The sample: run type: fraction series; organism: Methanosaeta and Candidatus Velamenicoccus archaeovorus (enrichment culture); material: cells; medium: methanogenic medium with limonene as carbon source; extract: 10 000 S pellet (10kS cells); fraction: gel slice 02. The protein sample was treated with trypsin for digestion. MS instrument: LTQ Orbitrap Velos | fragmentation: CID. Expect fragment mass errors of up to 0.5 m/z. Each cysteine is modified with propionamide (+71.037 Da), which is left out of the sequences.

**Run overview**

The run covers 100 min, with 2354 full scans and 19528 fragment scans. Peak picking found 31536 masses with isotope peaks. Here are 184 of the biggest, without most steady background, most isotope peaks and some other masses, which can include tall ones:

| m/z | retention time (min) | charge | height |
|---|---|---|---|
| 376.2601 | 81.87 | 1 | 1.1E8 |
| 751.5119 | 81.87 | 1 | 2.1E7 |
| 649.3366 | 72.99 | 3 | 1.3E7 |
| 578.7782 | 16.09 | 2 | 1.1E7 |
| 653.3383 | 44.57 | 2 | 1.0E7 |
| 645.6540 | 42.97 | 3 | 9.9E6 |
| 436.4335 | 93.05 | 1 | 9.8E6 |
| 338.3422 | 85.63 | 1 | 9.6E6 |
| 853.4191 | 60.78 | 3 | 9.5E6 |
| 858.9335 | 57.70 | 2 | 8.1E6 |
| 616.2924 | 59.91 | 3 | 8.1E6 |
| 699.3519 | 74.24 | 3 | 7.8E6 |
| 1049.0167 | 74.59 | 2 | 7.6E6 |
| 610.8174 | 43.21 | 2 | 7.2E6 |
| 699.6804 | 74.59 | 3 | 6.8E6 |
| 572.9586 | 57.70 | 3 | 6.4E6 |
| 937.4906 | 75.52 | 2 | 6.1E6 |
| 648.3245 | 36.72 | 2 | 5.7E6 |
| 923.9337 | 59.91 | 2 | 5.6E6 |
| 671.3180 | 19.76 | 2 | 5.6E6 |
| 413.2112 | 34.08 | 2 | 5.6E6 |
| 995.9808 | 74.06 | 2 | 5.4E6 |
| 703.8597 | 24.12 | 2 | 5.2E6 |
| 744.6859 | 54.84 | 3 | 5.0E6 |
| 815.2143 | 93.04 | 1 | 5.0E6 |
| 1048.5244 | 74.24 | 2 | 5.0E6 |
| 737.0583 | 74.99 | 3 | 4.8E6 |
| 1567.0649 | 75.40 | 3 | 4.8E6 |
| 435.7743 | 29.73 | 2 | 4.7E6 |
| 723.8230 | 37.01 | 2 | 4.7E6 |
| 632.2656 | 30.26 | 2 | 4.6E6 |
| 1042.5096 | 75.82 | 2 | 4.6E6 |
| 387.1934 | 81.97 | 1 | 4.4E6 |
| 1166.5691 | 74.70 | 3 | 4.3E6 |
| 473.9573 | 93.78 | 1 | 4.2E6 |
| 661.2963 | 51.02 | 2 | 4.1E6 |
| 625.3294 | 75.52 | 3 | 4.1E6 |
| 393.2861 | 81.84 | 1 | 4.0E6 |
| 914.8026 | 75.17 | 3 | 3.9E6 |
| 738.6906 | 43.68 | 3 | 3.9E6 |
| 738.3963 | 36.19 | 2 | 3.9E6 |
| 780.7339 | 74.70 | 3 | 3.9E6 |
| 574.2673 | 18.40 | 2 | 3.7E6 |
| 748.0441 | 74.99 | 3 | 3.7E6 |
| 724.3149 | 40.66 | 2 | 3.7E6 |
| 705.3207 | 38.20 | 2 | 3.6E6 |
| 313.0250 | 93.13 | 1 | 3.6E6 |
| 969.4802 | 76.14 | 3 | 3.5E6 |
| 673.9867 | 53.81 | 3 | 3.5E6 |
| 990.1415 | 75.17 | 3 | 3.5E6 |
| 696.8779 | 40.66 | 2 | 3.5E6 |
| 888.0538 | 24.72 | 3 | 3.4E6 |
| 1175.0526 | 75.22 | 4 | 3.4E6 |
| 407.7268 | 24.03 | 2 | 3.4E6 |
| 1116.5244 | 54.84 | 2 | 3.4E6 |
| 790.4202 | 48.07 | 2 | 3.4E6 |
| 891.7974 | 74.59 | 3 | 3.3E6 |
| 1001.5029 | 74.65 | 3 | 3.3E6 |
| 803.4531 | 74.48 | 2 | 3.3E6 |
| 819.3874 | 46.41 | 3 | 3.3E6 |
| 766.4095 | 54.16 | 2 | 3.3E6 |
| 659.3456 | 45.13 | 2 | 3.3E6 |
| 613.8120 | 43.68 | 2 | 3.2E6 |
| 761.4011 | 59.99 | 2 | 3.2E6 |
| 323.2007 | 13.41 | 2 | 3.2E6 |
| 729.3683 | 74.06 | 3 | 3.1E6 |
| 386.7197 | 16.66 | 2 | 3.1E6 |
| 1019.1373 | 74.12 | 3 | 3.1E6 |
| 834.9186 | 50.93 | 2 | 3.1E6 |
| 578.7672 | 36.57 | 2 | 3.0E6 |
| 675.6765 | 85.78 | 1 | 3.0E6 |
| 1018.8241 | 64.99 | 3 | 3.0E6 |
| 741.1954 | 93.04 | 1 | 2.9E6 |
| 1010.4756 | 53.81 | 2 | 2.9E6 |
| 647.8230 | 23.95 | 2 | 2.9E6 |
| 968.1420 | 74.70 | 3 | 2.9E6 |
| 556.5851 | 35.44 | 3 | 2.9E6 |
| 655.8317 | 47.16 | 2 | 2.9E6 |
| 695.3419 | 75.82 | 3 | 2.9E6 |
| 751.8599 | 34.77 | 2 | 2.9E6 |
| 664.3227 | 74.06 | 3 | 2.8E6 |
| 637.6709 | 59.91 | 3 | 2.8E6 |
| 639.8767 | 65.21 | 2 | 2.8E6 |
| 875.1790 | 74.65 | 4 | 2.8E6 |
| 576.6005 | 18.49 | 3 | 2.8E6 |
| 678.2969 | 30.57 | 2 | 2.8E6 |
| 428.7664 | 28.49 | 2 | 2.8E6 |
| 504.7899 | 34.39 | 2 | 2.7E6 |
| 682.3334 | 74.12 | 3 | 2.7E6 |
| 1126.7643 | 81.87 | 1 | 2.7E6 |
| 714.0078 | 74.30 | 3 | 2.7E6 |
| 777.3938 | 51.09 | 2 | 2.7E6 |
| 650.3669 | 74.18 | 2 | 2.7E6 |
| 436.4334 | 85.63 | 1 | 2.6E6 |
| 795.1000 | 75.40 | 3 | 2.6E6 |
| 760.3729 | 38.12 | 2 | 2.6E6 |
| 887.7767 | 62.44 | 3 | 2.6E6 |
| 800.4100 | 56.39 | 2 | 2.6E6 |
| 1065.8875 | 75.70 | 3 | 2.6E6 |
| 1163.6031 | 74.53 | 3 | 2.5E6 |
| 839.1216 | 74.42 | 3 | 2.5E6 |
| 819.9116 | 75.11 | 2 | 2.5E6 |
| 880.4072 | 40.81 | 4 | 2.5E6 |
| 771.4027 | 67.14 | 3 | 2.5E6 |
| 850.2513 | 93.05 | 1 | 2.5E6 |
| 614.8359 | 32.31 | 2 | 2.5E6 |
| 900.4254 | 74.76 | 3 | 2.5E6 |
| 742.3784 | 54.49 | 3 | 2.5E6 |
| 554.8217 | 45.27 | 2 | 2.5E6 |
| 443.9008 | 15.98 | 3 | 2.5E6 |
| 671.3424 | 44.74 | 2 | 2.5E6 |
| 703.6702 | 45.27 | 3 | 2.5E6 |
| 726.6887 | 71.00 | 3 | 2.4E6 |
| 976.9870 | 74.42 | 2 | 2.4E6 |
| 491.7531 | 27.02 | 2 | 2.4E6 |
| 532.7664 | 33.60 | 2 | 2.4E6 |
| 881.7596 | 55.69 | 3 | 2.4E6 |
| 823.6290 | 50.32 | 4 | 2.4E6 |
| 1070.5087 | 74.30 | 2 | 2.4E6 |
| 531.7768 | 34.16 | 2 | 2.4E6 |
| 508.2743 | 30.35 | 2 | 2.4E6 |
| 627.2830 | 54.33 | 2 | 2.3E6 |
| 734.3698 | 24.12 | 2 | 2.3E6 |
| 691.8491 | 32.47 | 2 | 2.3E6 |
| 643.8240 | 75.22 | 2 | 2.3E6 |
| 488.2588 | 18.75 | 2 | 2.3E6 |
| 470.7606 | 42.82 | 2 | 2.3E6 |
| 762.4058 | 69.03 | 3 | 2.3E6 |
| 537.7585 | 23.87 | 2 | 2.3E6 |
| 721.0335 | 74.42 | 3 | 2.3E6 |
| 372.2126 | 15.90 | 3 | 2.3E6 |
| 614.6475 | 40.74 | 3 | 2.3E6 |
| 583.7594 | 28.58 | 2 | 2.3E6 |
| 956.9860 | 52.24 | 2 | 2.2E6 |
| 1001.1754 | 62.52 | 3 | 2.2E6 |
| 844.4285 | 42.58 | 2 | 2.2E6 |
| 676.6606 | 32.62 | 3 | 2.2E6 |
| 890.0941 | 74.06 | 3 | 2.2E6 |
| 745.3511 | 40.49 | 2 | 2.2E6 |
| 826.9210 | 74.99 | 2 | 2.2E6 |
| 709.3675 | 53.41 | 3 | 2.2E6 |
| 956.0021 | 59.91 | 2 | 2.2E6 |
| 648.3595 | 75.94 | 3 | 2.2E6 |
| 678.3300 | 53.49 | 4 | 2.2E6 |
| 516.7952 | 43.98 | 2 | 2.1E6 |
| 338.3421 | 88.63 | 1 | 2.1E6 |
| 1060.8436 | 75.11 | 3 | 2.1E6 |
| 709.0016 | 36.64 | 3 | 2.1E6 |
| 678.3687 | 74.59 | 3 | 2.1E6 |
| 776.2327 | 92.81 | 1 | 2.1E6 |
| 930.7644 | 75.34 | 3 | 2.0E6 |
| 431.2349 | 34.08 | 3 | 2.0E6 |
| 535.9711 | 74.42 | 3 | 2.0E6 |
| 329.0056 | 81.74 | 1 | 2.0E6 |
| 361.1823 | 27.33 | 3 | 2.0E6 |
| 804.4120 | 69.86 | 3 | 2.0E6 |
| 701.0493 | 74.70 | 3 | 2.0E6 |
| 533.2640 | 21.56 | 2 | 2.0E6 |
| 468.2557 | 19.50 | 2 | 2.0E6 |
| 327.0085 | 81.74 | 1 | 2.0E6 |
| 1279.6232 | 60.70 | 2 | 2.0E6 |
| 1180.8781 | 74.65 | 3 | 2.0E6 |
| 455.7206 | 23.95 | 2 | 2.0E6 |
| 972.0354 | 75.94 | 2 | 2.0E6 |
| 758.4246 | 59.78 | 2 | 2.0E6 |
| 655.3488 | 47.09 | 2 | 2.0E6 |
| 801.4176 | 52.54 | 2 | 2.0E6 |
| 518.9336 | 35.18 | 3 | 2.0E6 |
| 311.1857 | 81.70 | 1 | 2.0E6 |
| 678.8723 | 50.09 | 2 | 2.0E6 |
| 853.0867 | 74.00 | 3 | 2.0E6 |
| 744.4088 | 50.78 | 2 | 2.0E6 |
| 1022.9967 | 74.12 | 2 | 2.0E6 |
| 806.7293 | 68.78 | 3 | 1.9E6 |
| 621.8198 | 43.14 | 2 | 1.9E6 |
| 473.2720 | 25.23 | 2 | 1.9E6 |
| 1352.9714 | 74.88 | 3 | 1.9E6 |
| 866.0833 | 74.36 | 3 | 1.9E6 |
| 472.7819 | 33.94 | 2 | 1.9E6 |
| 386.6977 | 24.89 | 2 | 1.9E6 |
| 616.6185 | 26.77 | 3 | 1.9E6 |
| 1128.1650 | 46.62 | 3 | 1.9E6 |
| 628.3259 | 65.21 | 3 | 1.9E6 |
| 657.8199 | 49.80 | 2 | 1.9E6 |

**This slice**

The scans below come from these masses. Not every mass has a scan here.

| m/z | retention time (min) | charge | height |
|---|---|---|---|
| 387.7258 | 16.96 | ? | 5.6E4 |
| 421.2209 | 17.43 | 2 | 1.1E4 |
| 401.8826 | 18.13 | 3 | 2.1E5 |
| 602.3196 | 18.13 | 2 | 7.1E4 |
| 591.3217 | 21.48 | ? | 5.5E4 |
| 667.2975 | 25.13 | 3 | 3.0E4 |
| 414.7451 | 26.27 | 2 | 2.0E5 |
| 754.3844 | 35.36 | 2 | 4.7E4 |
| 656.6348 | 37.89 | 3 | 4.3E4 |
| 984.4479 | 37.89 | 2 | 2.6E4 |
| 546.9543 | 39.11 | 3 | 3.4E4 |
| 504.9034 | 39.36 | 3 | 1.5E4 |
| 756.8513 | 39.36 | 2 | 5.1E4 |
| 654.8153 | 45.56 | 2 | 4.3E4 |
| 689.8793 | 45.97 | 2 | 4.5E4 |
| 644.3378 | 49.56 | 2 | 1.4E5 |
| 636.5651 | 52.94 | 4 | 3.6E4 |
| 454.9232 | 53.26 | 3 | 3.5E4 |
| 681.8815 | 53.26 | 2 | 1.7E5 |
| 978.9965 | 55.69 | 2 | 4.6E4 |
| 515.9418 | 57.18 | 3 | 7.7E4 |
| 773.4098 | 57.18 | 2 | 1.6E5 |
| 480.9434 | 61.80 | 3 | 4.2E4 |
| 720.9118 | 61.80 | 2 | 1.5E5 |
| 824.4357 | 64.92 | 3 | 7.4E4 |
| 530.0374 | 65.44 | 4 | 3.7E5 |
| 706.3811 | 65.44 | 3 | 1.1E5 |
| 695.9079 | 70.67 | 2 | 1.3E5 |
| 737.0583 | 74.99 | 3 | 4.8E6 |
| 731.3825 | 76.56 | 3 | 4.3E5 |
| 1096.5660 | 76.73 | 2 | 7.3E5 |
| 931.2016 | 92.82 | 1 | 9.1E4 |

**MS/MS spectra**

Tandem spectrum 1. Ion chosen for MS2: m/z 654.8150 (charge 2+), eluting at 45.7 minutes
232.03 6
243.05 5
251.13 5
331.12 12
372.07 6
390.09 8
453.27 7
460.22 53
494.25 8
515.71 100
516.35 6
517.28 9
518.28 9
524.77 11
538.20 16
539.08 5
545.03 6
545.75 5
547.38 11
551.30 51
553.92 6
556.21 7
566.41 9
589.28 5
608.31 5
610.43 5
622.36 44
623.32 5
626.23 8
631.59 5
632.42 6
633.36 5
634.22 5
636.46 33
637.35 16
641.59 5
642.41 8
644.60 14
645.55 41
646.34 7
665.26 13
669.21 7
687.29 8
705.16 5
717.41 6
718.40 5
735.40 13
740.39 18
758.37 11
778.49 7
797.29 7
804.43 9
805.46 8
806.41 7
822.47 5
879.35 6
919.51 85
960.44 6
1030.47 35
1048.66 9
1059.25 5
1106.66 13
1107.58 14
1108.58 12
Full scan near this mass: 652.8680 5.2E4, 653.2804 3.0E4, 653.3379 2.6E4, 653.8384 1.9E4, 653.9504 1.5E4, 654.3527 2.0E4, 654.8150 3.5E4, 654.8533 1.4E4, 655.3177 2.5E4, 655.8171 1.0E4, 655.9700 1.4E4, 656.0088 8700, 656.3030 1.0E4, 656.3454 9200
Fragment matches: y2+ = 232.03, y3+ = 331.12, y4+ = 494.25, y5+ = 551.30, y6+ = 622.36, y7+ = 735.40, y8+ = 822.47, y9+ = 919.51, y9++ = 460.22, y10+ = 1048.66, y10++ = 524.77, b3+ = 390.09, b6+ = 687.29, b7+ = 758.37, y7-H2O+ = 717.41, y8-H2O+ = 804.43, b2-H2O+ = 243.05, b3-H2O+ = 372.07, b5-H2O+ = 556.21, b6-H2O+ = 669.21, b7-H2O+ = 740.39, b8-H2O+ = 797.29, b9-H2O+ = 960.44, p-H2O++ = 645.55, y6+ 13C = 623.32
Call: EMEPSLAGYVGR (99%)

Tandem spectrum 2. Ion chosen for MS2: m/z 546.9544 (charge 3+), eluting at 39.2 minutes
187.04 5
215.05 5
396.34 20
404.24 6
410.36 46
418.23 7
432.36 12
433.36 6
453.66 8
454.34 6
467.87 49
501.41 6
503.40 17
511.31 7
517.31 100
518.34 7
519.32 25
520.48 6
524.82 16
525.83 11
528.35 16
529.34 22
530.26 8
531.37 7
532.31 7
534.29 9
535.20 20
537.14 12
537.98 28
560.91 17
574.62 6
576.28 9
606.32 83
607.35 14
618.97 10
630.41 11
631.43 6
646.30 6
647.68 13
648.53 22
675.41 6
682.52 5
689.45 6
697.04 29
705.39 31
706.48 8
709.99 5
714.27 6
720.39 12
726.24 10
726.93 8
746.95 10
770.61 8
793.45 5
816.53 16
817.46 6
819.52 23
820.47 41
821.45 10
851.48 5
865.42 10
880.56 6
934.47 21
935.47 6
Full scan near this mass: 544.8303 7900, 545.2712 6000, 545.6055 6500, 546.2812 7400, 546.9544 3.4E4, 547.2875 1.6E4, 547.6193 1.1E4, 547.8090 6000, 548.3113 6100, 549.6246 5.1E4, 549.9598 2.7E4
Fragment matches: y4+ = 432.36, y5+ = 519.32, y6+ = 606.32, y7+ = 705.39, y8+ = 820.47, y12++ = 618.97, y13++ = 697.04, y14++ = 770.61, b6+ = 720.39, b7+ = 819.52, b7++ = 410.36, b8+ = 934.47, b8++ = 467.87, b9++ = 517.31, b10++ = 560.91, b13++ = 682.52, b14++ = 746.95, y5+ 13C = 520.48, y6+ 13C = 607.35, y7+ 13C = 706.48, y8+ 13C = 821.45, b8+ 13C = 935.47
Call: VFRPYGVDVSSGVEK (99%)

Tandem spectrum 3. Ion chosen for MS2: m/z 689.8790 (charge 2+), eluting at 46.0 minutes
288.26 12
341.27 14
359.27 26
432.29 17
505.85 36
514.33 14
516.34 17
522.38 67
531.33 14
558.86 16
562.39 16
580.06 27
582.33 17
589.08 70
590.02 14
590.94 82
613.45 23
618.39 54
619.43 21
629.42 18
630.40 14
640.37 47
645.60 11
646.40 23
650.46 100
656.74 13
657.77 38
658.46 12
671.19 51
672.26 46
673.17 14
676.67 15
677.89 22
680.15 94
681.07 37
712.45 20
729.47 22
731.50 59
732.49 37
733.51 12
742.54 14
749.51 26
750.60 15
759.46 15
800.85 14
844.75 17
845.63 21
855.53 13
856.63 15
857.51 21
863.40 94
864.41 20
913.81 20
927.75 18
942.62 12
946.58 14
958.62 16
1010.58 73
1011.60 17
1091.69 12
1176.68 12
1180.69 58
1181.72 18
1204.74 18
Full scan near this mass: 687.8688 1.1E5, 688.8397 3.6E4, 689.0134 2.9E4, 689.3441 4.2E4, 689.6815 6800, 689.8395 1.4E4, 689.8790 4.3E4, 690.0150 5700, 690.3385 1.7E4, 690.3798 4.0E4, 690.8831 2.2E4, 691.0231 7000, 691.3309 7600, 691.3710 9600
Fragment matches: y2+ = 288.26, y3+ = 359.27, y4+ = 522.38, y5+ = 650.46, y6+ = 749.51, y7+ = 863.40, y7++ = 432.29, y8+ = 1010.58, y8++ = 505.85, y9++ = 562.39, y10+ = 1180.69, y10++ = 590.94, y11++ = 640.37, b5+ = 516.34, b7+ = 729.47, b8+ = 857.51, b10+ = 1091.69, b11+ = 1204.74, b6-NH3+ = 613.45, b7-NH3+ = 712.45, a11+ = 1176.68, y3-H2O+ or a4+ = 341.27, y6+ 13C = 750.60, y7+ 13C = 864.41, y8+ 13C = 1011.60, y10+ 13C = 1181.72
Call: VVGLM(+15.99)NVQYAIR (99%)

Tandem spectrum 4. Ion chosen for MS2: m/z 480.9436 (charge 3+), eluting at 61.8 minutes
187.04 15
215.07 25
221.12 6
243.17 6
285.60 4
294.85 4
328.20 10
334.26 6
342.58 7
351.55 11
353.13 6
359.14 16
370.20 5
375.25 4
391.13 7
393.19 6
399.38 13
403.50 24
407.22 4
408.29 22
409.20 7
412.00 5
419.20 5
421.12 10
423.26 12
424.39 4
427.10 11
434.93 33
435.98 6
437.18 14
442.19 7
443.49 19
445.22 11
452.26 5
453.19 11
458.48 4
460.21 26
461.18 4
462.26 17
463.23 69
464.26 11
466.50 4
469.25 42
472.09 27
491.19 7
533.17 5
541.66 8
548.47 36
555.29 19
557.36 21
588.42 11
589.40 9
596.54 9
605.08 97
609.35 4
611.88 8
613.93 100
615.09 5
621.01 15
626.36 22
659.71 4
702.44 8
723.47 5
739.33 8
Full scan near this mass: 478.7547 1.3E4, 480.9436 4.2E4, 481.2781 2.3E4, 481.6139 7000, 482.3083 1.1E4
Fragment matches: y3+ = 359.14, y4+ = 460.21, y5+ = 588.42, y6+ = 702.44, y6++ = 351.55, y7++ = 408.29, y10++ = 557.36, y11++ = 613.93, b2+ = 215.07, b3+ = 328.20, b4+ = 442.19, b5+ = 555.29, b6+ = 626.36, b7+ = 739.33, b7++ = 370.20, y8-H2O++ = 434.93, y10-H2O++ = 548.47, b6-NH3+ = 609.35, a2+ = 187.04, y4+ 13C = 461.18
Call: DVINLALNQTLAR (99%)

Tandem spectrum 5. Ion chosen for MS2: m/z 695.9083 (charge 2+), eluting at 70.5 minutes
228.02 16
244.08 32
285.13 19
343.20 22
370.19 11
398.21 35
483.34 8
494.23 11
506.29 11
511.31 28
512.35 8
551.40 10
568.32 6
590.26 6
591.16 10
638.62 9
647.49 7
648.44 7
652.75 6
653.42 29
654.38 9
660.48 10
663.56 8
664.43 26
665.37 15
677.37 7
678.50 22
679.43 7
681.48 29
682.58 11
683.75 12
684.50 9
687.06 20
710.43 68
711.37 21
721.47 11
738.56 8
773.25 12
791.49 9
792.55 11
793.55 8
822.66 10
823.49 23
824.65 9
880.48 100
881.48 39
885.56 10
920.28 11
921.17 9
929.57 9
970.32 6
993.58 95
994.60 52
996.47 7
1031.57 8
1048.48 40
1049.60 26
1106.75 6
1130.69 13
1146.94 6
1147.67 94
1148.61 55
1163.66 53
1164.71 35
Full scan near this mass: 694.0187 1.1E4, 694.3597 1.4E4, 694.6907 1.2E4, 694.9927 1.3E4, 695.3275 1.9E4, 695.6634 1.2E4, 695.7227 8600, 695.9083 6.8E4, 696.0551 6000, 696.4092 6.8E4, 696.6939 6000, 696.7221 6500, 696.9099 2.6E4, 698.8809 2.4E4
Fragment matches: y2+ = 244.08, y3+ = 343.20, y4+ = 506.29, y5+ = 653.42, y6+ = 710.43, y7+ = 823.49, y8+ = 880.48, y9+ = 993.58, y10+ = 1106.75, y11+ = 1163.66, b2+ = 228.02, b3+ = 285.13, b4+ = 398.21, b5+ = 511.31, b6+ = 568.32, b7+ = 681.48, b8+ = 738.56, b9+ = 885.56, b10+ = 1048.48, b11+ = 1147.67, b5-NH3+ = 494.23, b6-NH3+ = 551.40, b7-NH3+ = 664.43, b8-NH3+ = 721.47, b10-NH3+ = 1031.57, b11-NH3+ = 1130.69, a4+ = 370.19, a5+ = 483.34, p-H2O++ = 687.06, b5+ 13C = 512.35, y5+ 13C = 654.38, b7-NH3+ 13C = 665.37, b7+ 13C = 682.58, y6+ 13C = 711.37, y7+ 13C = 824.65, y8+ 13C = 881.48, y9+ 13C = 994.60, b10+ 13C = 1049.60, b11+ 13C = 1148.61, y11+ 13C = 1164.71
Call: NIGIIGLGFYVPK (99%)

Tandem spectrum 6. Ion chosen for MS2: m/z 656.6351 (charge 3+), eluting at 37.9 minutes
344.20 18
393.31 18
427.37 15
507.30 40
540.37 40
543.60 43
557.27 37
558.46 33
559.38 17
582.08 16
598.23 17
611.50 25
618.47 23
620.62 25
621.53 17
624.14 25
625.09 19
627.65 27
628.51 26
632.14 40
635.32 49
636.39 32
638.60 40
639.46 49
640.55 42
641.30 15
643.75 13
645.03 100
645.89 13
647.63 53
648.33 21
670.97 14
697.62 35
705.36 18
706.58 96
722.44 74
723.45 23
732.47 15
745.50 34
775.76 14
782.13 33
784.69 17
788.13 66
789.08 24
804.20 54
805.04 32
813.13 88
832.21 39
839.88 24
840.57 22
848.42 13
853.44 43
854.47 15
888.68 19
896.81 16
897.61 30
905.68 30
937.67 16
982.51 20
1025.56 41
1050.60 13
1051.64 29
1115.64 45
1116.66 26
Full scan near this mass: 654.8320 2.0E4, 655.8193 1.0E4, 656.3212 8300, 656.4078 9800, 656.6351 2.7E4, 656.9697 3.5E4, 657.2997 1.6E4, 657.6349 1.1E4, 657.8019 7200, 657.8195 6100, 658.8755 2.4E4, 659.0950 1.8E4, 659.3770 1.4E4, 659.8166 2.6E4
Fragment matches: y3+ = 393.31, y4+ = 507.30, y5+ = 635.32, y6+ = 722.44, y7+ = 853.44, y7++ = 427.37, y8+ = 982.51, y11++ = 620.62, y12++ = 670.97, y13++ = 706.58, y15++ = 784.69, y16++ = 813.13, y17++ = 848.42, y18++ = 905.68, b4+ = 344.20, b7+ = 557.27, b13+ = 1115.64, b14++ = 624.14, b18++ = 832.21, b19++ = 897.61, y6-NH3+ = 705.36, b19-H2O++ = 888.68, y6+ 13C = 723.45, y7+ 13C = 854.47, b13+ 13C = 1116.66
Call: ASNAGGVATSGLEMSQNSMR (99%)

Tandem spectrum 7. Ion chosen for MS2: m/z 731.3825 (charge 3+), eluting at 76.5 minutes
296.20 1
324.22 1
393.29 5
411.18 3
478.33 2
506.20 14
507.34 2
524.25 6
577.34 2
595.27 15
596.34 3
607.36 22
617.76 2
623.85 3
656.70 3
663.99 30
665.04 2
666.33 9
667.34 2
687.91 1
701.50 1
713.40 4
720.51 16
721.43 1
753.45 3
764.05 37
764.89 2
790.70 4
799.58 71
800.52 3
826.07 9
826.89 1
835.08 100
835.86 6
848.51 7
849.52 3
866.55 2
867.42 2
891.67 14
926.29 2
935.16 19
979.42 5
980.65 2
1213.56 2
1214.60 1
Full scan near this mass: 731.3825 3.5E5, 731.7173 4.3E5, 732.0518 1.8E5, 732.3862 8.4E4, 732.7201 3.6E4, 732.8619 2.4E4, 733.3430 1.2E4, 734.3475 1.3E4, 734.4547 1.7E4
Fragment matches: y10+ = 1213.56, y10++ = 607.36, y11++ = 663.99, y12++ = 720.51, y13++ = 764.05, y14++ = 799.58, y15++ = 835.08, y16++ = 891.67, y17++ = 935.16, y17+++ = 623.85, y18+++ = 656.70, b4+ = 411.18, b5+ = 524.25, b6+ = 595.27, b7+ = 666.33, b8+ = 753.45, b10+ = 979.42, y15-H2O++ = 826.07, b4-H2O+ = 393.29, b5-H2O+ = 506.20, b9-H2O+ = 848.51, b5-H2O+ 13C = 507.34, b6+ 13C = 596.34, b7+ 13C = 667.34, b9-H2O+ 13C = 849.52, y10+ 13C = 1214.60
Call: (-17.03)-QLVSLAASLIPFLEHDDANR (90%)

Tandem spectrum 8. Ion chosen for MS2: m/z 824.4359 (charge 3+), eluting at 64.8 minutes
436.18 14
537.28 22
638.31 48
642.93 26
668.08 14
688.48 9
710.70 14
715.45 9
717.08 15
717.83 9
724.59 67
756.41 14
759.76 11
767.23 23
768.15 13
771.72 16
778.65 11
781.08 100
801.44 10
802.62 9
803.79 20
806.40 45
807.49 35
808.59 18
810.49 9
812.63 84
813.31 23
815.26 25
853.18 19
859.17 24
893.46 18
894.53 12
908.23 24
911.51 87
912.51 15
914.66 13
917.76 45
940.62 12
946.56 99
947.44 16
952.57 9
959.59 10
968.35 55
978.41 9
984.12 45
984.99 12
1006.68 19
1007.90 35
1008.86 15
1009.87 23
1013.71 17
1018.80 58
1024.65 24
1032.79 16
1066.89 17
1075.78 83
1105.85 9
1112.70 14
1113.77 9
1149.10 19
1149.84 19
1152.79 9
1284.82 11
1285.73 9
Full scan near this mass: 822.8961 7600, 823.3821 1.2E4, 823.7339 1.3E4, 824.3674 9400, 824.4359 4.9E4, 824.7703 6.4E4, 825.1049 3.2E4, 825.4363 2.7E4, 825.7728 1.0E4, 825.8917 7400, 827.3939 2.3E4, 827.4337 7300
Fragment matches: y3+ = 436.18, y4+ = 537.28, y5+ = 638.31, y6+ = 767.23, y8+ = 911.51, y9+ = 1024.65, b7+ = 801.44, b8+ = 914.66, b9+ = 1013.71, b10+ = 1112.70, b12+ = 1284.82, b13++ = 724.59, b14++ = 781.08, b16++ = 853.18, b17++ = 917.76, b18++ = 968.35, b19++ = 1018.80, b20++ = 1075.78, b21++ = 1149.10, y8-H2O+ = 893.46, b12++ or y11-H2O++ = 642.93, y6+ 13C = 768.15, y8-H2O+ 13C = 894.53, y8+ 13C = 912.51, b10+ 13C = 1113.77, b12+ 13C = 1285.73
Call: IAIYRPSIVVGDYLSGETTNFR (99%)

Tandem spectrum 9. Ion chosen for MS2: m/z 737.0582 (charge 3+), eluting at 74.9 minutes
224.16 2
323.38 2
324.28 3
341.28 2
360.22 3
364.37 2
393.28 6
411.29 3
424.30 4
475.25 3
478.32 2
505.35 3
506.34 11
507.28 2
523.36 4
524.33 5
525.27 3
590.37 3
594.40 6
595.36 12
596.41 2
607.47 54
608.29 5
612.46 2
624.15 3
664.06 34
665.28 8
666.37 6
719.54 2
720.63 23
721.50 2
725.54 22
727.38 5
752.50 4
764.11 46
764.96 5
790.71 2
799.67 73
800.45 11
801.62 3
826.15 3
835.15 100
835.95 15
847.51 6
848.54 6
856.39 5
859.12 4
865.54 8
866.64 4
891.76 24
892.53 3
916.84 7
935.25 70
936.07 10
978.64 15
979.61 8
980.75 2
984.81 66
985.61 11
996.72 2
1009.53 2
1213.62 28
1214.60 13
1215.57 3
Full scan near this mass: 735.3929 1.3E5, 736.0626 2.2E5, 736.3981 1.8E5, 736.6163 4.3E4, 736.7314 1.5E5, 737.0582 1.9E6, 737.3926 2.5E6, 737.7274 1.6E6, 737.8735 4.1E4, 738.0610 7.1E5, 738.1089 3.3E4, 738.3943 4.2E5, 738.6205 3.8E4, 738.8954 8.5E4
Compared with scan 7, the neutral mass is about 17.03 Da heavier. Shared peaks include that scan's y10++, y11++, y12++, y13++, y14++, y15++, y16++ and y17++. Moved by the same mass: scan 7's b6+ to 612.46, b10+ to 996.72.
Fragment matches: y3+ = 360.22, y4+ = 475.25, y5+ = 590.37, y6+ = 727.38, y7+ = 856.39, y10+ = 1213.62, y10++ = 607.47, y11++ = 664.06, y12++ = 720.63, y13++ = 764.11, y14++ = 799.67, y15++ = 835.15, y16++ = 891.76, y17++ = 935.25, y18++ = 984.81, b3+ = 341.28, b6+ = 612.46, b10+ = 996.72, b2-H2O+ = 224.16, b3-NH3+ = 324.28, b4-NH3+ = 411.29, b5-H2O+ = 523.36, b5-NH3+ = 524.33, b6-H2O+ = 594.40, b6-NH3+ = 595.36, b8-H2O+ = 752.50, b9-H2O+ = 865.54, b10-H2O+ = 978.64, b6-NH3+ 13C = 596.41, b9-H2O+ 13C = 866.64, b10-H2O+ 13C = 979.61, y10+ 13C = 1214.60
Call: QLVSLAASLIPFLEHDDANR (99%)

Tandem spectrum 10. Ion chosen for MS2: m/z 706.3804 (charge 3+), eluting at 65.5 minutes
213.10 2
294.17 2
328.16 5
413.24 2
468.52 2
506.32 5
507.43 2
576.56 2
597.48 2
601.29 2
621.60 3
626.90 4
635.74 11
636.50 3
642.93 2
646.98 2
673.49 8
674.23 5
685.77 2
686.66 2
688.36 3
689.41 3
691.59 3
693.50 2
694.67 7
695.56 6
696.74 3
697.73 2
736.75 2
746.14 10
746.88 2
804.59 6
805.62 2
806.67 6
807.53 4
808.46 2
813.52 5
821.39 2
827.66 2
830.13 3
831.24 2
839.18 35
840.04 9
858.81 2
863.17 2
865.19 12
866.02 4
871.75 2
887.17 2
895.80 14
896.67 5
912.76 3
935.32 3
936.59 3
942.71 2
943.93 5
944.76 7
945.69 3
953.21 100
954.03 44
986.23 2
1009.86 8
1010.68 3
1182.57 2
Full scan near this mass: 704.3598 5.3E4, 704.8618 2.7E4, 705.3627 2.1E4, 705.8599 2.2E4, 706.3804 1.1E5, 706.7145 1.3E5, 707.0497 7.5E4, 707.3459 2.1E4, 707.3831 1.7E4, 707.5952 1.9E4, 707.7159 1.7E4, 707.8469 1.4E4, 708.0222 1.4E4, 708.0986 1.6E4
Fragment matches: y2+ = 294.17, y4+ = 506.32, y11++ = 626.90, y13++ = 746.14, y14++ = 839.18, y15++ = 895.80, y16++ = 953.21, y16+++ = 635.74, y17+++ = 673.49, b3+ = 328.16, b7+ = 865.19, b10+ = 1182.57, b14++ = 806.67, y4+ 13C = 507.43, b7+ 13C = 866.02
Call: VIDIWTHTTDKVSDLVFK (99%)

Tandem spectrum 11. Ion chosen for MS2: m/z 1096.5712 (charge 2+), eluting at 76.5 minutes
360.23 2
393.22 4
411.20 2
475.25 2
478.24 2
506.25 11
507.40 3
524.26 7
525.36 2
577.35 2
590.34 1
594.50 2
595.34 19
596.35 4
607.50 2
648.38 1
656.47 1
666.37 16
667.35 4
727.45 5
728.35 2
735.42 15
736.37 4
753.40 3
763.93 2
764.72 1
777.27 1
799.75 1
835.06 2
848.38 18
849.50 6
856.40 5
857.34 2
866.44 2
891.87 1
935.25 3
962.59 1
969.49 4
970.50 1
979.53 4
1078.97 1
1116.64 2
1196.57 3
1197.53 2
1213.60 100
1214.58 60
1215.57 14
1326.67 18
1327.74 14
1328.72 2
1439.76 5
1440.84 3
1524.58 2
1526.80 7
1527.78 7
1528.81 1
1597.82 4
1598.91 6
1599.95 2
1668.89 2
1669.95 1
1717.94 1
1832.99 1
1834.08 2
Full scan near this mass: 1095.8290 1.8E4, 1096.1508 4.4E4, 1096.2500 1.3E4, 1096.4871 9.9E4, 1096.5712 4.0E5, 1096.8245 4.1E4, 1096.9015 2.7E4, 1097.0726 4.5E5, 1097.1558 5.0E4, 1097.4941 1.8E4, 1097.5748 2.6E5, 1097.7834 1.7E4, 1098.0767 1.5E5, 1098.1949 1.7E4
Same neutral mass as scan 7, at another charge and at about the same time. Recurring here: that scan's b5+, b6+, b7+, b8+, b10+, y10+, y10++ and y17++.
Fragment matches: y3+ = 360.23, y4+ = 475.25, y6+ = 727.45, y7+ = 856.40, y8+ = 969.49, y9+ = 1116.64, y10+ = 1213.60, y10++ = 607.50, y11+ = 1326.67, y12+ = 1439.76, y13+ = 1526.80, y14+ = 1597.82, y15+ = 1668.89, y17++ = 935.25, b4+ = 411.20, b5+ = 524.26, b6+ = 595.34, b7+ = 666.37, b8+ = 753.40, b10+ = 979.53, b16+ = 1717.94, b17+ = 1832.99, y10-NH3+ = 1196.57, b4-H2O+ = 393.22, b5-H2O+ = 506.25, b6-H2O+ = 577.35, b7-H2O+ = 648.38, b8-H2O+ = 735.42, b9-H2O+ = 848.38, b10-NH3+ = 962.59, b5+ 13C = 525.36, b6+ 13C = 596.35, b7+ 13C = 667.35, y6+ 13C = 728.35, y7+ 13C = 857.34, y8+ 13C = 970.50, y10-NH3+ 13C = 1197.53, y10+ 13C = 1214.58, y11+ 13C = 1327.74, y12+ 13C = 1440.84, y13+ 13C = 1527.78, y15+ 13C = 1669.95
Call: (-17.03)-QLVSLAASLIPFLEHDDANR (99%)

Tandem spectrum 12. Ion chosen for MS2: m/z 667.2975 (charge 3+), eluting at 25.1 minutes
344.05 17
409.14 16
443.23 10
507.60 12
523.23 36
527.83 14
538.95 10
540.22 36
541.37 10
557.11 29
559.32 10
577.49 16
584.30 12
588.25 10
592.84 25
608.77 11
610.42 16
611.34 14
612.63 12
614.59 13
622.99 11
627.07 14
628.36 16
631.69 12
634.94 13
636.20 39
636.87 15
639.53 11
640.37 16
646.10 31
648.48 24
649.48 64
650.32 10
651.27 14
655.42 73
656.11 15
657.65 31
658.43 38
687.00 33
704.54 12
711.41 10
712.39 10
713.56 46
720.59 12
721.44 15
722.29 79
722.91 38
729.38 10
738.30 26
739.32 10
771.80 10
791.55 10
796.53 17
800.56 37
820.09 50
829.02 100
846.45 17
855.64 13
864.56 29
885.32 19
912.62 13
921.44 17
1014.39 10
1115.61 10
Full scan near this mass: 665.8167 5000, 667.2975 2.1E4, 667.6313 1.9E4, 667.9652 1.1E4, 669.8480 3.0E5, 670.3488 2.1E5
Against scan 6, this peptide measures about 31.99 Da heavier. The peaks in common include scan 6's b4+. Shifted by that mass, divided by the ion's charge: scan 6's y7+ to 885.32, y7++ to 443.23, y8+ to 1014.39, y11++ to 636.20, y12++ to 687.00.
Fragment matches: y3+ = 409.14, y4+ = 523.23, y5+ = 651.27, y6+ = 738.30, y7+ = 885.32, y7++ = 443.23, y8+ = 1014.39, y10++ = 592.84, y11++ = 636.20, y12++ = 687.00, y13++ = 722.29, y14++ = 771.80, y15++ = 800.56, y16++ = 829.02, y17++ = 864.56, y18++ = 921.44, b4+ = 344.05, b8+ = 628.36, b9+ = 729.38, b14++ = 631.69, b17++ = 796.53, b7-NH3+ = 540.22, b7-NH3+ 13C = 541.37
Call: ASNAGGVATSGLEM(+15.99)SQNSM(+15.99)R (99%)

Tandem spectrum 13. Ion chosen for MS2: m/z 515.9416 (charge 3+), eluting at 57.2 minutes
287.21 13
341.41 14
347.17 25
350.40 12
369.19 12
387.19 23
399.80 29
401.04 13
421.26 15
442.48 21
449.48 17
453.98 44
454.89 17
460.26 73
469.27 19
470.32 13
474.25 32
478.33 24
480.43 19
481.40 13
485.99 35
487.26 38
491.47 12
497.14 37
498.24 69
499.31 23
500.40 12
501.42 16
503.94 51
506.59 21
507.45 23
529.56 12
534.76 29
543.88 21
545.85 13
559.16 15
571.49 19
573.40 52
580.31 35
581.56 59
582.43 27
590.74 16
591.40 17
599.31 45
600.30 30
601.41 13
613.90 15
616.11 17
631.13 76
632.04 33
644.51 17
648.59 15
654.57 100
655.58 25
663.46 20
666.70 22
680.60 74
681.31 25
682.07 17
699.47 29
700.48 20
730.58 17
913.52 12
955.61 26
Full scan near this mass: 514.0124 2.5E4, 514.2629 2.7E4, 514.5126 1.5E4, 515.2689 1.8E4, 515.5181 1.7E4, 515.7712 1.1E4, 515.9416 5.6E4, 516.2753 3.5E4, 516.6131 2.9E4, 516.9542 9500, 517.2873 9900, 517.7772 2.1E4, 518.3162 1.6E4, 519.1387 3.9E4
Fragment matches: y3+ = 347.17, y4+ = 460.26, y5+ = 573.40, y5++ = 287.21, y6+ = 644.51, y9++ = 474.25, y11++ = 580.31, y13++ = 680.60, b4+ = 387.19, b6+ = 599.31, b10++ = 487.26, b11++ = 543.88, b4-H2O+ = 369.19
Call: ADTVVLDTSAIIDGR (99%)

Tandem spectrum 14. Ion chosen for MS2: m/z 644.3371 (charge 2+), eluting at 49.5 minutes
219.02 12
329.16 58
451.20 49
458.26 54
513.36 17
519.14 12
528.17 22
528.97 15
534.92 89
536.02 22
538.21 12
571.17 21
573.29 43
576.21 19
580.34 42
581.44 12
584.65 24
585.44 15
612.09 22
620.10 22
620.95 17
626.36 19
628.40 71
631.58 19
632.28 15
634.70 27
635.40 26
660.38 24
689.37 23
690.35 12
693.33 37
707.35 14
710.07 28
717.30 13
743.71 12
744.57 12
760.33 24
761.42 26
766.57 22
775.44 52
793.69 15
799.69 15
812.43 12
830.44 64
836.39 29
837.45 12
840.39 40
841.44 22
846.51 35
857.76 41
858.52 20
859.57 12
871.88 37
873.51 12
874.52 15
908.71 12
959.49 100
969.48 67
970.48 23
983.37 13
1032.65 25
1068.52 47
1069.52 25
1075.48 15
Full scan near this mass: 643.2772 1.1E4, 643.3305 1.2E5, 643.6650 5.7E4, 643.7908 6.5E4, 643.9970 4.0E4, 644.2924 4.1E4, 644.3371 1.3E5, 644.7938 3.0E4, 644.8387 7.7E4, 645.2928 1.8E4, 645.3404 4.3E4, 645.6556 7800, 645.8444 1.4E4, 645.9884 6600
Fragment matches: y3+ = 329.16, y4+ = 458.26, y6+ = 628.40, y7+ = 775.44, y8+ = 846.51, y10+ = 1032.65, y11++ = 573.29, b6+ = 513.36, b7+ = 660.38, b8+ = 717.30, b9+ = 830.44, b10+ = 959.49, b9-H2O+ = 812.43, a8+ = 689.37, p-H2O++ = 635.40
Call: AAIGEAFGLEPGR (99%)

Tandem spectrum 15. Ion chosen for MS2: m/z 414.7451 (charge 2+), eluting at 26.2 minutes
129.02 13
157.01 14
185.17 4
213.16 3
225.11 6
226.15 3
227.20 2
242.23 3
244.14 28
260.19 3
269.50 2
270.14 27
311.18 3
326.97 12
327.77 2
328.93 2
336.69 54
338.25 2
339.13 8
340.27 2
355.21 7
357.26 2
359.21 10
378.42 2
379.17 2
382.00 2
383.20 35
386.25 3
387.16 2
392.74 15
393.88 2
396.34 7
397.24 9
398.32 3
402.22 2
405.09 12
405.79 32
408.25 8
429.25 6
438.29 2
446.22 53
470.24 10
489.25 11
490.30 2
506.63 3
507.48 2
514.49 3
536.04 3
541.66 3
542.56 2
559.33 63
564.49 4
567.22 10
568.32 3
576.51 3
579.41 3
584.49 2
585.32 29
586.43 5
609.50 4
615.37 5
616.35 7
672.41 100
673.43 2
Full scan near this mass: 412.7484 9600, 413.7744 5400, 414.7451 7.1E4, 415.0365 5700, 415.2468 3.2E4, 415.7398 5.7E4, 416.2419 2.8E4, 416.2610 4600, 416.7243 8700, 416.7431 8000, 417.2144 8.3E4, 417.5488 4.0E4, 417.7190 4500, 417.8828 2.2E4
Fragment matches: y2+ = 244.14, y3+ = 359.21, y4+ = 446.22, y5+ = 559.33, y6+ = 672.41, y6++ = 336.69, b2+ = 157.01, b3+ = 270.14, b4+ = 383.20, b5+ = 470.24, b6+ = 585.32, b6-H2O+ = 567.22, a3+ = 242.23, a2+ or y1-H2O+ = 129.02, p-H2O++ = 405.79, b6-H2O+ 13C = 568.32, b6+ 13C = 586.43, y6+ 13C = 673.43
Call: GVLLSDPK (99%)

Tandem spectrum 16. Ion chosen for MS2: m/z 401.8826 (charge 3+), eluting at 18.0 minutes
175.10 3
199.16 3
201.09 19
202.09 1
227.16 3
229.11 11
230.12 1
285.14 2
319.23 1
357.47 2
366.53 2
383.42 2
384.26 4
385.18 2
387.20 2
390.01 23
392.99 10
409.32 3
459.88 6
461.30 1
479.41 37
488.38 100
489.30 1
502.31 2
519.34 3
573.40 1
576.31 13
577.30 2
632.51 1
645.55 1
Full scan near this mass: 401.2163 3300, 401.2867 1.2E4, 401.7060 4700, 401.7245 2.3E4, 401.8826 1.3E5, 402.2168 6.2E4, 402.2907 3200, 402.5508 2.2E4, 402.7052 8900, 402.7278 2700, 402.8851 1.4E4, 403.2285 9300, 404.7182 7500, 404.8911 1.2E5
Fragment matches: y1+ = 175.10, y7++ = 409.32, y8++ = 459.88, y9++ = 488.38, b2+ = 229.11, y9-H2O++ = 479.41, a2+ = 201.09
Call: DLGTGKEQSIR (98%)

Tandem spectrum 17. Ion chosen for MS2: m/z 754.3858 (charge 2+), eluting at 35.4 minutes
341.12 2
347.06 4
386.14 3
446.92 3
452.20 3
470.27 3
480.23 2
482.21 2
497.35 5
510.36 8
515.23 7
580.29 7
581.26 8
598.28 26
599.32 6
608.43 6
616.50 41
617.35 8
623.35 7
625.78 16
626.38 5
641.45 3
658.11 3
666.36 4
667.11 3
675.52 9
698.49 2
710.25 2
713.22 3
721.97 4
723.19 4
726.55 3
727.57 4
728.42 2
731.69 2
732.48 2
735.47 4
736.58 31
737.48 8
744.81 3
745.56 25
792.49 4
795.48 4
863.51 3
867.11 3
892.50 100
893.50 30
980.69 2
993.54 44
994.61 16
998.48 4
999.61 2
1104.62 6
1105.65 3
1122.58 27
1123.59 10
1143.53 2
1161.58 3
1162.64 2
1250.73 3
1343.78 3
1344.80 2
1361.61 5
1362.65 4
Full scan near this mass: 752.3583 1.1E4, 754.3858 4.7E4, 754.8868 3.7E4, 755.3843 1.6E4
Fragment matches: y4+ = 510.36, y5+ = 623.35, y7+ = 795.48, y8+ = 892.50, y9+ = 993.54, y10+ = 1122.58, y11+ = 1250.73, y11++ = 625.78, y12++ = 675.52, b4+ = 386.14, b5+ = 515.23, b6+ = 616.50, b7+ = 713.22, b10+ = 998.48, b11+ = 1161.58, b13+ = 1361.61, y10-H2O+ = 1104.62, b6-H2O+ = 598.28, b11-H2O+ = 1143.53, p-H2O++ = 745.56, b6+ 13C = 617.35, y8+ 13C = 893.50, y9+ 13C = 994.61, b10+ 13C = 999.61, y10+ 13C = 1123.59, b11+ 13C = 1162.64, b13+ 13C = 1362.65
Call: GTVQETPGDIYTVK (99%)

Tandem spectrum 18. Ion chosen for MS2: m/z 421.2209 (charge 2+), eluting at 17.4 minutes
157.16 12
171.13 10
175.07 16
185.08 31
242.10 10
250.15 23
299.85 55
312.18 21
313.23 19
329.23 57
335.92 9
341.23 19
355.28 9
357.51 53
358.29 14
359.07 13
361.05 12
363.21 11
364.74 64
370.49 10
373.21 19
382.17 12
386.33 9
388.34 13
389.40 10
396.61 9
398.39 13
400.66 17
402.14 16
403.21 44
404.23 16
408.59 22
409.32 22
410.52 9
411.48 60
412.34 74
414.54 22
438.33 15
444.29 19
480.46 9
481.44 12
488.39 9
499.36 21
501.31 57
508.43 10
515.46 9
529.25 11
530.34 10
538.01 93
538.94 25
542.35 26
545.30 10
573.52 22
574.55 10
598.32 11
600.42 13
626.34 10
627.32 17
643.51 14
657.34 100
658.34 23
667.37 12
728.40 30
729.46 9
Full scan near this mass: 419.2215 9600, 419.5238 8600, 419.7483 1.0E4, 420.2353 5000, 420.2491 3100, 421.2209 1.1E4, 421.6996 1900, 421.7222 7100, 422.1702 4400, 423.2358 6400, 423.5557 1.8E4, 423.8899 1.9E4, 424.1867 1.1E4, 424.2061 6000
Fragment matches: y1+ = 175.07, y2+ = 312.18, y4+ = 542.35, y5+ = 657.34, y5++ = 329.23, y6+ = 728.40, y6++ = 364.74, b2+ = 185.08, b6+ = 667.37, a2+ or y1-H2O+ = 157.16, p-H2O++ = 412.34, y5+ 13C = 658.34, y6+ 13C = 729.46
Call: IADMVHR (85%)

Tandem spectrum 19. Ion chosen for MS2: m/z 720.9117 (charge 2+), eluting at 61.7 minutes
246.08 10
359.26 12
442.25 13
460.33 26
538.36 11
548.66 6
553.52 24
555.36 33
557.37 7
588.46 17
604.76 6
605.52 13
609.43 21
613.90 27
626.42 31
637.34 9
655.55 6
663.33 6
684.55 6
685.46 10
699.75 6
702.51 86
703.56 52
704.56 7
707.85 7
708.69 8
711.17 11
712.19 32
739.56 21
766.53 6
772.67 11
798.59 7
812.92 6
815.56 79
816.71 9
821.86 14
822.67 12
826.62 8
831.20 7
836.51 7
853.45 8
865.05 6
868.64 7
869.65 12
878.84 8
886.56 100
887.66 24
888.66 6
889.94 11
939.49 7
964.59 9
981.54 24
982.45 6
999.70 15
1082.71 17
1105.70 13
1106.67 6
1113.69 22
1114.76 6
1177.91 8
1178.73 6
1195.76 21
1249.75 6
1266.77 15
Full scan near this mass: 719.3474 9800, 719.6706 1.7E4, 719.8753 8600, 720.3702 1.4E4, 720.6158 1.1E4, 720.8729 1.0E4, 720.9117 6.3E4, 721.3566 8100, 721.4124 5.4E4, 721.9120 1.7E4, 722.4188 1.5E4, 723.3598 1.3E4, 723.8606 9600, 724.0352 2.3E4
The same neutral mass as scan 4, in a different charge state and at about the same time. Recurring here: scan 4's b6+, b7+, y3+, y4+, y5+, y6+, y10++ and y11++.
Fragment matches: y2+ = 246.08, y3+ = 359.26, y4+ = 460.33, y5+ = 588.46, y6+ = 702.51, y7+ = 815.56, y8+ = 886.56, y9+ = 999.70, y10+ = 1113.69, y10++ = 557.37, y11++ = 613.90, b4+ = 442.25, b5+ = 555.36, b6+ = 626.42, b7+ = 739.56, b8+ = 853.45, b9+ = 981.54, b10+ = 1082.71, b11+ = 1195.76, b12+ = 1266.77, y6-H2O+ = 684.55, y6-NH3+ = 685.46, y7-NH3+ = 798.59, y8-H2O+ = 868.64, b5-NH3+ = 538.36, b6-NH3+ = 609.43, b8-NH3+ = 836.51, b9-NH3+ = 964.59, b12-NH3+ = 1249.75, p-H2O++ = 712.19, y6+ 13C = 703.56, y7+ 13C = 816.71, y8+ 13C = 887.66, b9+ 13C = 982.45, y10+ 13C = 1114.76
Call: DVINLALNQTLAR (99%)

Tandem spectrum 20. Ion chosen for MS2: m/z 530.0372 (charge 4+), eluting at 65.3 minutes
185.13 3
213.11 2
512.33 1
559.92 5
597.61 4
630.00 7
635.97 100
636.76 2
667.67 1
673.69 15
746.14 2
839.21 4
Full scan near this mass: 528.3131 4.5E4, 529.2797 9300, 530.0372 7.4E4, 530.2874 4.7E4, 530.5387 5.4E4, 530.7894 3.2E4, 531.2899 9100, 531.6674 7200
Same neutral mass as scan 10, in a different charge state and at about the same time. Recurring here: scan 10's y14++, y16+++ and y17+++.
Fragment matches: y14++ = 839.21, y14+++ = 559.92, y15+++ = 597.61, y16+++ = 635.97, y17+++ = 673.69, b2+ = 213.11, a2+ = 185.13
Call: VIDIWTHTTDKVSDLVFK (90%)

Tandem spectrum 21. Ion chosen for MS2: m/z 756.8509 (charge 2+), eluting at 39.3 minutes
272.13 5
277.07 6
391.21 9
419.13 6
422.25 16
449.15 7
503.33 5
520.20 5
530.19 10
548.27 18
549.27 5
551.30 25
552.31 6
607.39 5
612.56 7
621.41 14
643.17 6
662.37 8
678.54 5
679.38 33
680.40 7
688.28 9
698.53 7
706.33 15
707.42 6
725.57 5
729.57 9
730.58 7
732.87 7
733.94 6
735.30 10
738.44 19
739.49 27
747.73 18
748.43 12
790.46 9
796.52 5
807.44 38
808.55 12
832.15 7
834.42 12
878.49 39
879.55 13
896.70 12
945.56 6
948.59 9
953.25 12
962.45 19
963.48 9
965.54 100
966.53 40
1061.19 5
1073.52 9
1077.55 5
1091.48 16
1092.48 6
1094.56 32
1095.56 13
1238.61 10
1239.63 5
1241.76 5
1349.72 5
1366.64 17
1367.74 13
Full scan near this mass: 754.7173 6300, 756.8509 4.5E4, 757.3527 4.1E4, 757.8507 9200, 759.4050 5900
Fragment matches: y3+ = 422.25, y4+ = 551.30, y5+ = 679.38, y6+ = 807.44, y7+ = 878.49, y8+ = 965.54, y9+ = 1094.56, y10+ = 1241.76, y10++ = 621.41, b3+ = 272.13, b4+ = 419.13, b5+ = 548.27, b7+ = 706.33, b8+ = 834.42, b9+ = 962.45, b10+ = 1091.48, b11+ = 1238.61, b12+ = 1366.64, y5-NH3+ = 662.37, y6-NH3+ = 790.46, y9-NH3+ = 1077.55, b5-H2O+ = 530.19, b7-H2O+ = 688.28, b9-NH3+ = 945.56, b10-H2O+ = 1073.52, b12-NH3+ = 1349.72, a4+ = 391.21, a5+ = 520.20, a6+ = 607.39, p-H2O++ = 747.73, b5+ 13C = 549.27, y4+ 13C = 552.31, y5+ 13C = 680.40, y6+ 13C = 808.55, y7+ 13C = 879.55, b9+ 13C = 963.48, y8+ 13C = 966.53, b10+ 13C = 1092.48, y9+ 13C = 1095.56, b11+ 13C = 1239.63, b12+ 13C = 1367.74
Call: VGDFESAQQEFQK (99%)

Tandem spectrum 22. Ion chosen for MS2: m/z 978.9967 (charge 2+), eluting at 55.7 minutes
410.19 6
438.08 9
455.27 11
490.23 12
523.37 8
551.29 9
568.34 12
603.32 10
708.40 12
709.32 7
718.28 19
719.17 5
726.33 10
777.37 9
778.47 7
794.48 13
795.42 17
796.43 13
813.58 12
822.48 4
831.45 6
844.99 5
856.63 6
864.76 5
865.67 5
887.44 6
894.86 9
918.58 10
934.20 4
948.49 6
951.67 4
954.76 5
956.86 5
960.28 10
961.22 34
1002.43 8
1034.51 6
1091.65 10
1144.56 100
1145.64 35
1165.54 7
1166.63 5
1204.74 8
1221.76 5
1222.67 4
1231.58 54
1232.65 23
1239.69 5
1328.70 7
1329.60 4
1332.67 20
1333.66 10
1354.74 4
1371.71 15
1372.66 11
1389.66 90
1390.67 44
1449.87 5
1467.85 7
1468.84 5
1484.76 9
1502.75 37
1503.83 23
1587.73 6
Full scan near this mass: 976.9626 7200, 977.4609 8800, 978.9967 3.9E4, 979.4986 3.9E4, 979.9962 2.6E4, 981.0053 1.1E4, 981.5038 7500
Fragment matches: y4+ = 490.23, y5+ = 603.32, y6+ = 718.28, y7+ = 831.45, y8+ = 918.58, y10+ = 1144.56, y11+ = 1231.58, y12+ = 1332.67, y13+ = 1389.66, y14+ = 1502.75, y16++ = 865.67, b5+ = 455.27, b6+ = 568.34, b8+ = 726.33, b9+ = 813.58, b13+ = 1239.69, b14+ = 1354.74, b15+ = 1467.85, y13-H2O+ = 1371.71, y14-H2O+ = 1484.76, b6-NH3+ = 551.29, b8-H2O+ = 708.40, b9-H2O+ = 795.42, b13-H2O+ = 1221.76, b15-H2O+ = 1449.87, y6+ 13C = 719.17, y10+ 13C = 1145.64, y11+ 13C = 1232.65, y12+ 13C = 1333.66, y13+ 13C = 1390.67, b15+ 13C = 1468.84, y14+ 13C = 1503.83
Call: AGVNIIGTSPESIDIAEDR (99%)

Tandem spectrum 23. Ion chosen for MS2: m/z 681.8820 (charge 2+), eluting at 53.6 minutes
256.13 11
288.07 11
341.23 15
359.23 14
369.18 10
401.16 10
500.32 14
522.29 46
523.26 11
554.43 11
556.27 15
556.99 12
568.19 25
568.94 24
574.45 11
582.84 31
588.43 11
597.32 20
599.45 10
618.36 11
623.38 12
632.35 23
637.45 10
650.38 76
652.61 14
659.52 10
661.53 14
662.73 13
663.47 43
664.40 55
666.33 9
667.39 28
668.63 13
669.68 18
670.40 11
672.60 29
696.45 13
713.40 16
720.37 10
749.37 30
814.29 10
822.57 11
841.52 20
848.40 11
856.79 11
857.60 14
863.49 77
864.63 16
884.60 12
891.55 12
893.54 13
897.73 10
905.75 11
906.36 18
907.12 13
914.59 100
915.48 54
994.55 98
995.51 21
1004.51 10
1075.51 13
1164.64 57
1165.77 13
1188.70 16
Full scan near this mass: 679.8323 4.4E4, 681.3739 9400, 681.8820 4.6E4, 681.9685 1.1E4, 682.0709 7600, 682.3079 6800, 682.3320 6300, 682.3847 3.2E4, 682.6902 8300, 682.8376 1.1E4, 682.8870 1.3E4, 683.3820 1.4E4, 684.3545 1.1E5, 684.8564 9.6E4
Compared with scan 3, the neutral mass is about 15.99 Da lighter. Shared peaks include that scan's y2+, y3+, y4+, y5+, y6+ and y7+. Moved by the same mass: that scan's b5+ to 500.32, b7+ to 713.40, b8+ to 841.52, b10+ to 1075.51, b11+ to 1188.70.
Fragment matches: y2+ = 288.07, y3+ = 359.23, y4+ = 522.29, y5+ = 650.38, y6+ = 749.37, y7+ = 863.49, y8+ = 994.55, y9++ = 554.43, y10+ = 1164.64, y10++ = 582.84, b3+ = 256.13, b4+ = 369.18, b5+ = 500.32, b7+ = 713.40, b8+ = 841.52, b9+ = 1004.51, b10+ = 1075.51, b11+ = 1188.70, b6-NH3+ = 597.32, b7-NH3+ = 696.45, a4+ or y3-H2O+ = 341.23, y5-H2O+ or y11++ = 632.35, y4+ 13C = 523.26, y7+ 13C = 864.63, y8+ 13C = 995.51, y10+ 13C = 1165.77
Call: VVGLMNVQYAIR (99%)

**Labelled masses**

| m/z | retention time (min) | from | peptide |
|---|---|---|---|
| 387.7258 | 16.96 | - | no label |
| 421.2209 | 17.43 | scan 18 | IADMVHR |
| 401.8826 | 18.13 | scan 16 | DLGTGKEQSIR |
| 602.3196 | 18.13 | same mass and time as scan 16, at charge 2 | DLGTGKEQSIR |
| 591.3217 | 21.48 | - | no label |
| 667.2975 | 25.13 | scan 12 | ASNAGGVATSGLEM(+15.99)SQNSM(+15.99)R |
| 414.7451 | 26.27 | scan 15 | GVLLSDPK |
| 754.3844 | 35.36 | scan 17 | GTVQETPGDIYTVK |
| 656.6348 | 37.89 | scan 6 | ASNAGGVATSGLEMSQNSMR |
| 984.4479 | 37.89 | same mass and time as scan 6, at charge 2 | ASNAGGVATSGLEMSQNSMR |
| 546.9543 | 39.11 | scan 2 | VFRPYGVDVSSGVEK |
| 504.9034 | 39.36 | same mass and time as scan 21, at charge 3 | VGDFESAQQEFQK |
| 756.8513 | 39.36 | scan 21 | VGDFESAQQEFQK |
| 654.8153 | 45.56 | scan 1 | EMEPSLAGYVGR |
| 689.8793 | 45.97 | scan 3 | VVGLM(+15.99)NVQYAIR |
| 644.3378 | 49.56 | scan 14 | AAIGEAFGLEPGR |
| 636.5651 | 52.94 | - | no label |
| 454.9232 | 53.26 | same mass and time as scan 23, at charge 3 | VVGLMNVQYAIR |
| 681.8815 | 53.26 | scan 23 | VVGLMNVQYAIR |
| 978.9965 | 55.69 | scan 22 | AGVNIIGTSPESIDIAEDR |
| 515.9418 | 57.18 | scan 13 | ADTVVLDTSAIIDGR |
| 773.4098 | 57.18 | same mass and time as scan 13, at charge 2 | ADTVVLDTSAIIDGR |
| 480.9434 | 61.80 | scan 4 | DVINLALNQTLAR |
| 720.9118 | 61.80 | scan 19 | DVINLALNQTLAR |
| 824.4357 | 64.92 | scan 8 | IAIYRPSIVVGDYLSGETTNFR |
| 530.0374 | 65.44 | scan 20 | VIDIWTHTTDKVSDLVFK |
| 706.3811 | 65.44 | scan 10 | VIDIWTHTTDKVSDLVFK |
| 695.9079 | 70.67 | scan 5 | NIGIIGLGFYVPK |
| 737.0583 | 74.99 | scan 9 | QLVSLAASLIPFLEHDDANR |
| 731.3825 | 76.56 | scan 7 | (-17.03)-QLVSLAASLIPFLEHDDANR |
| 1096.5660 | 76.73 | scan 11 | (-17.03)-QLVSLAASLIPFLEHDDANR |
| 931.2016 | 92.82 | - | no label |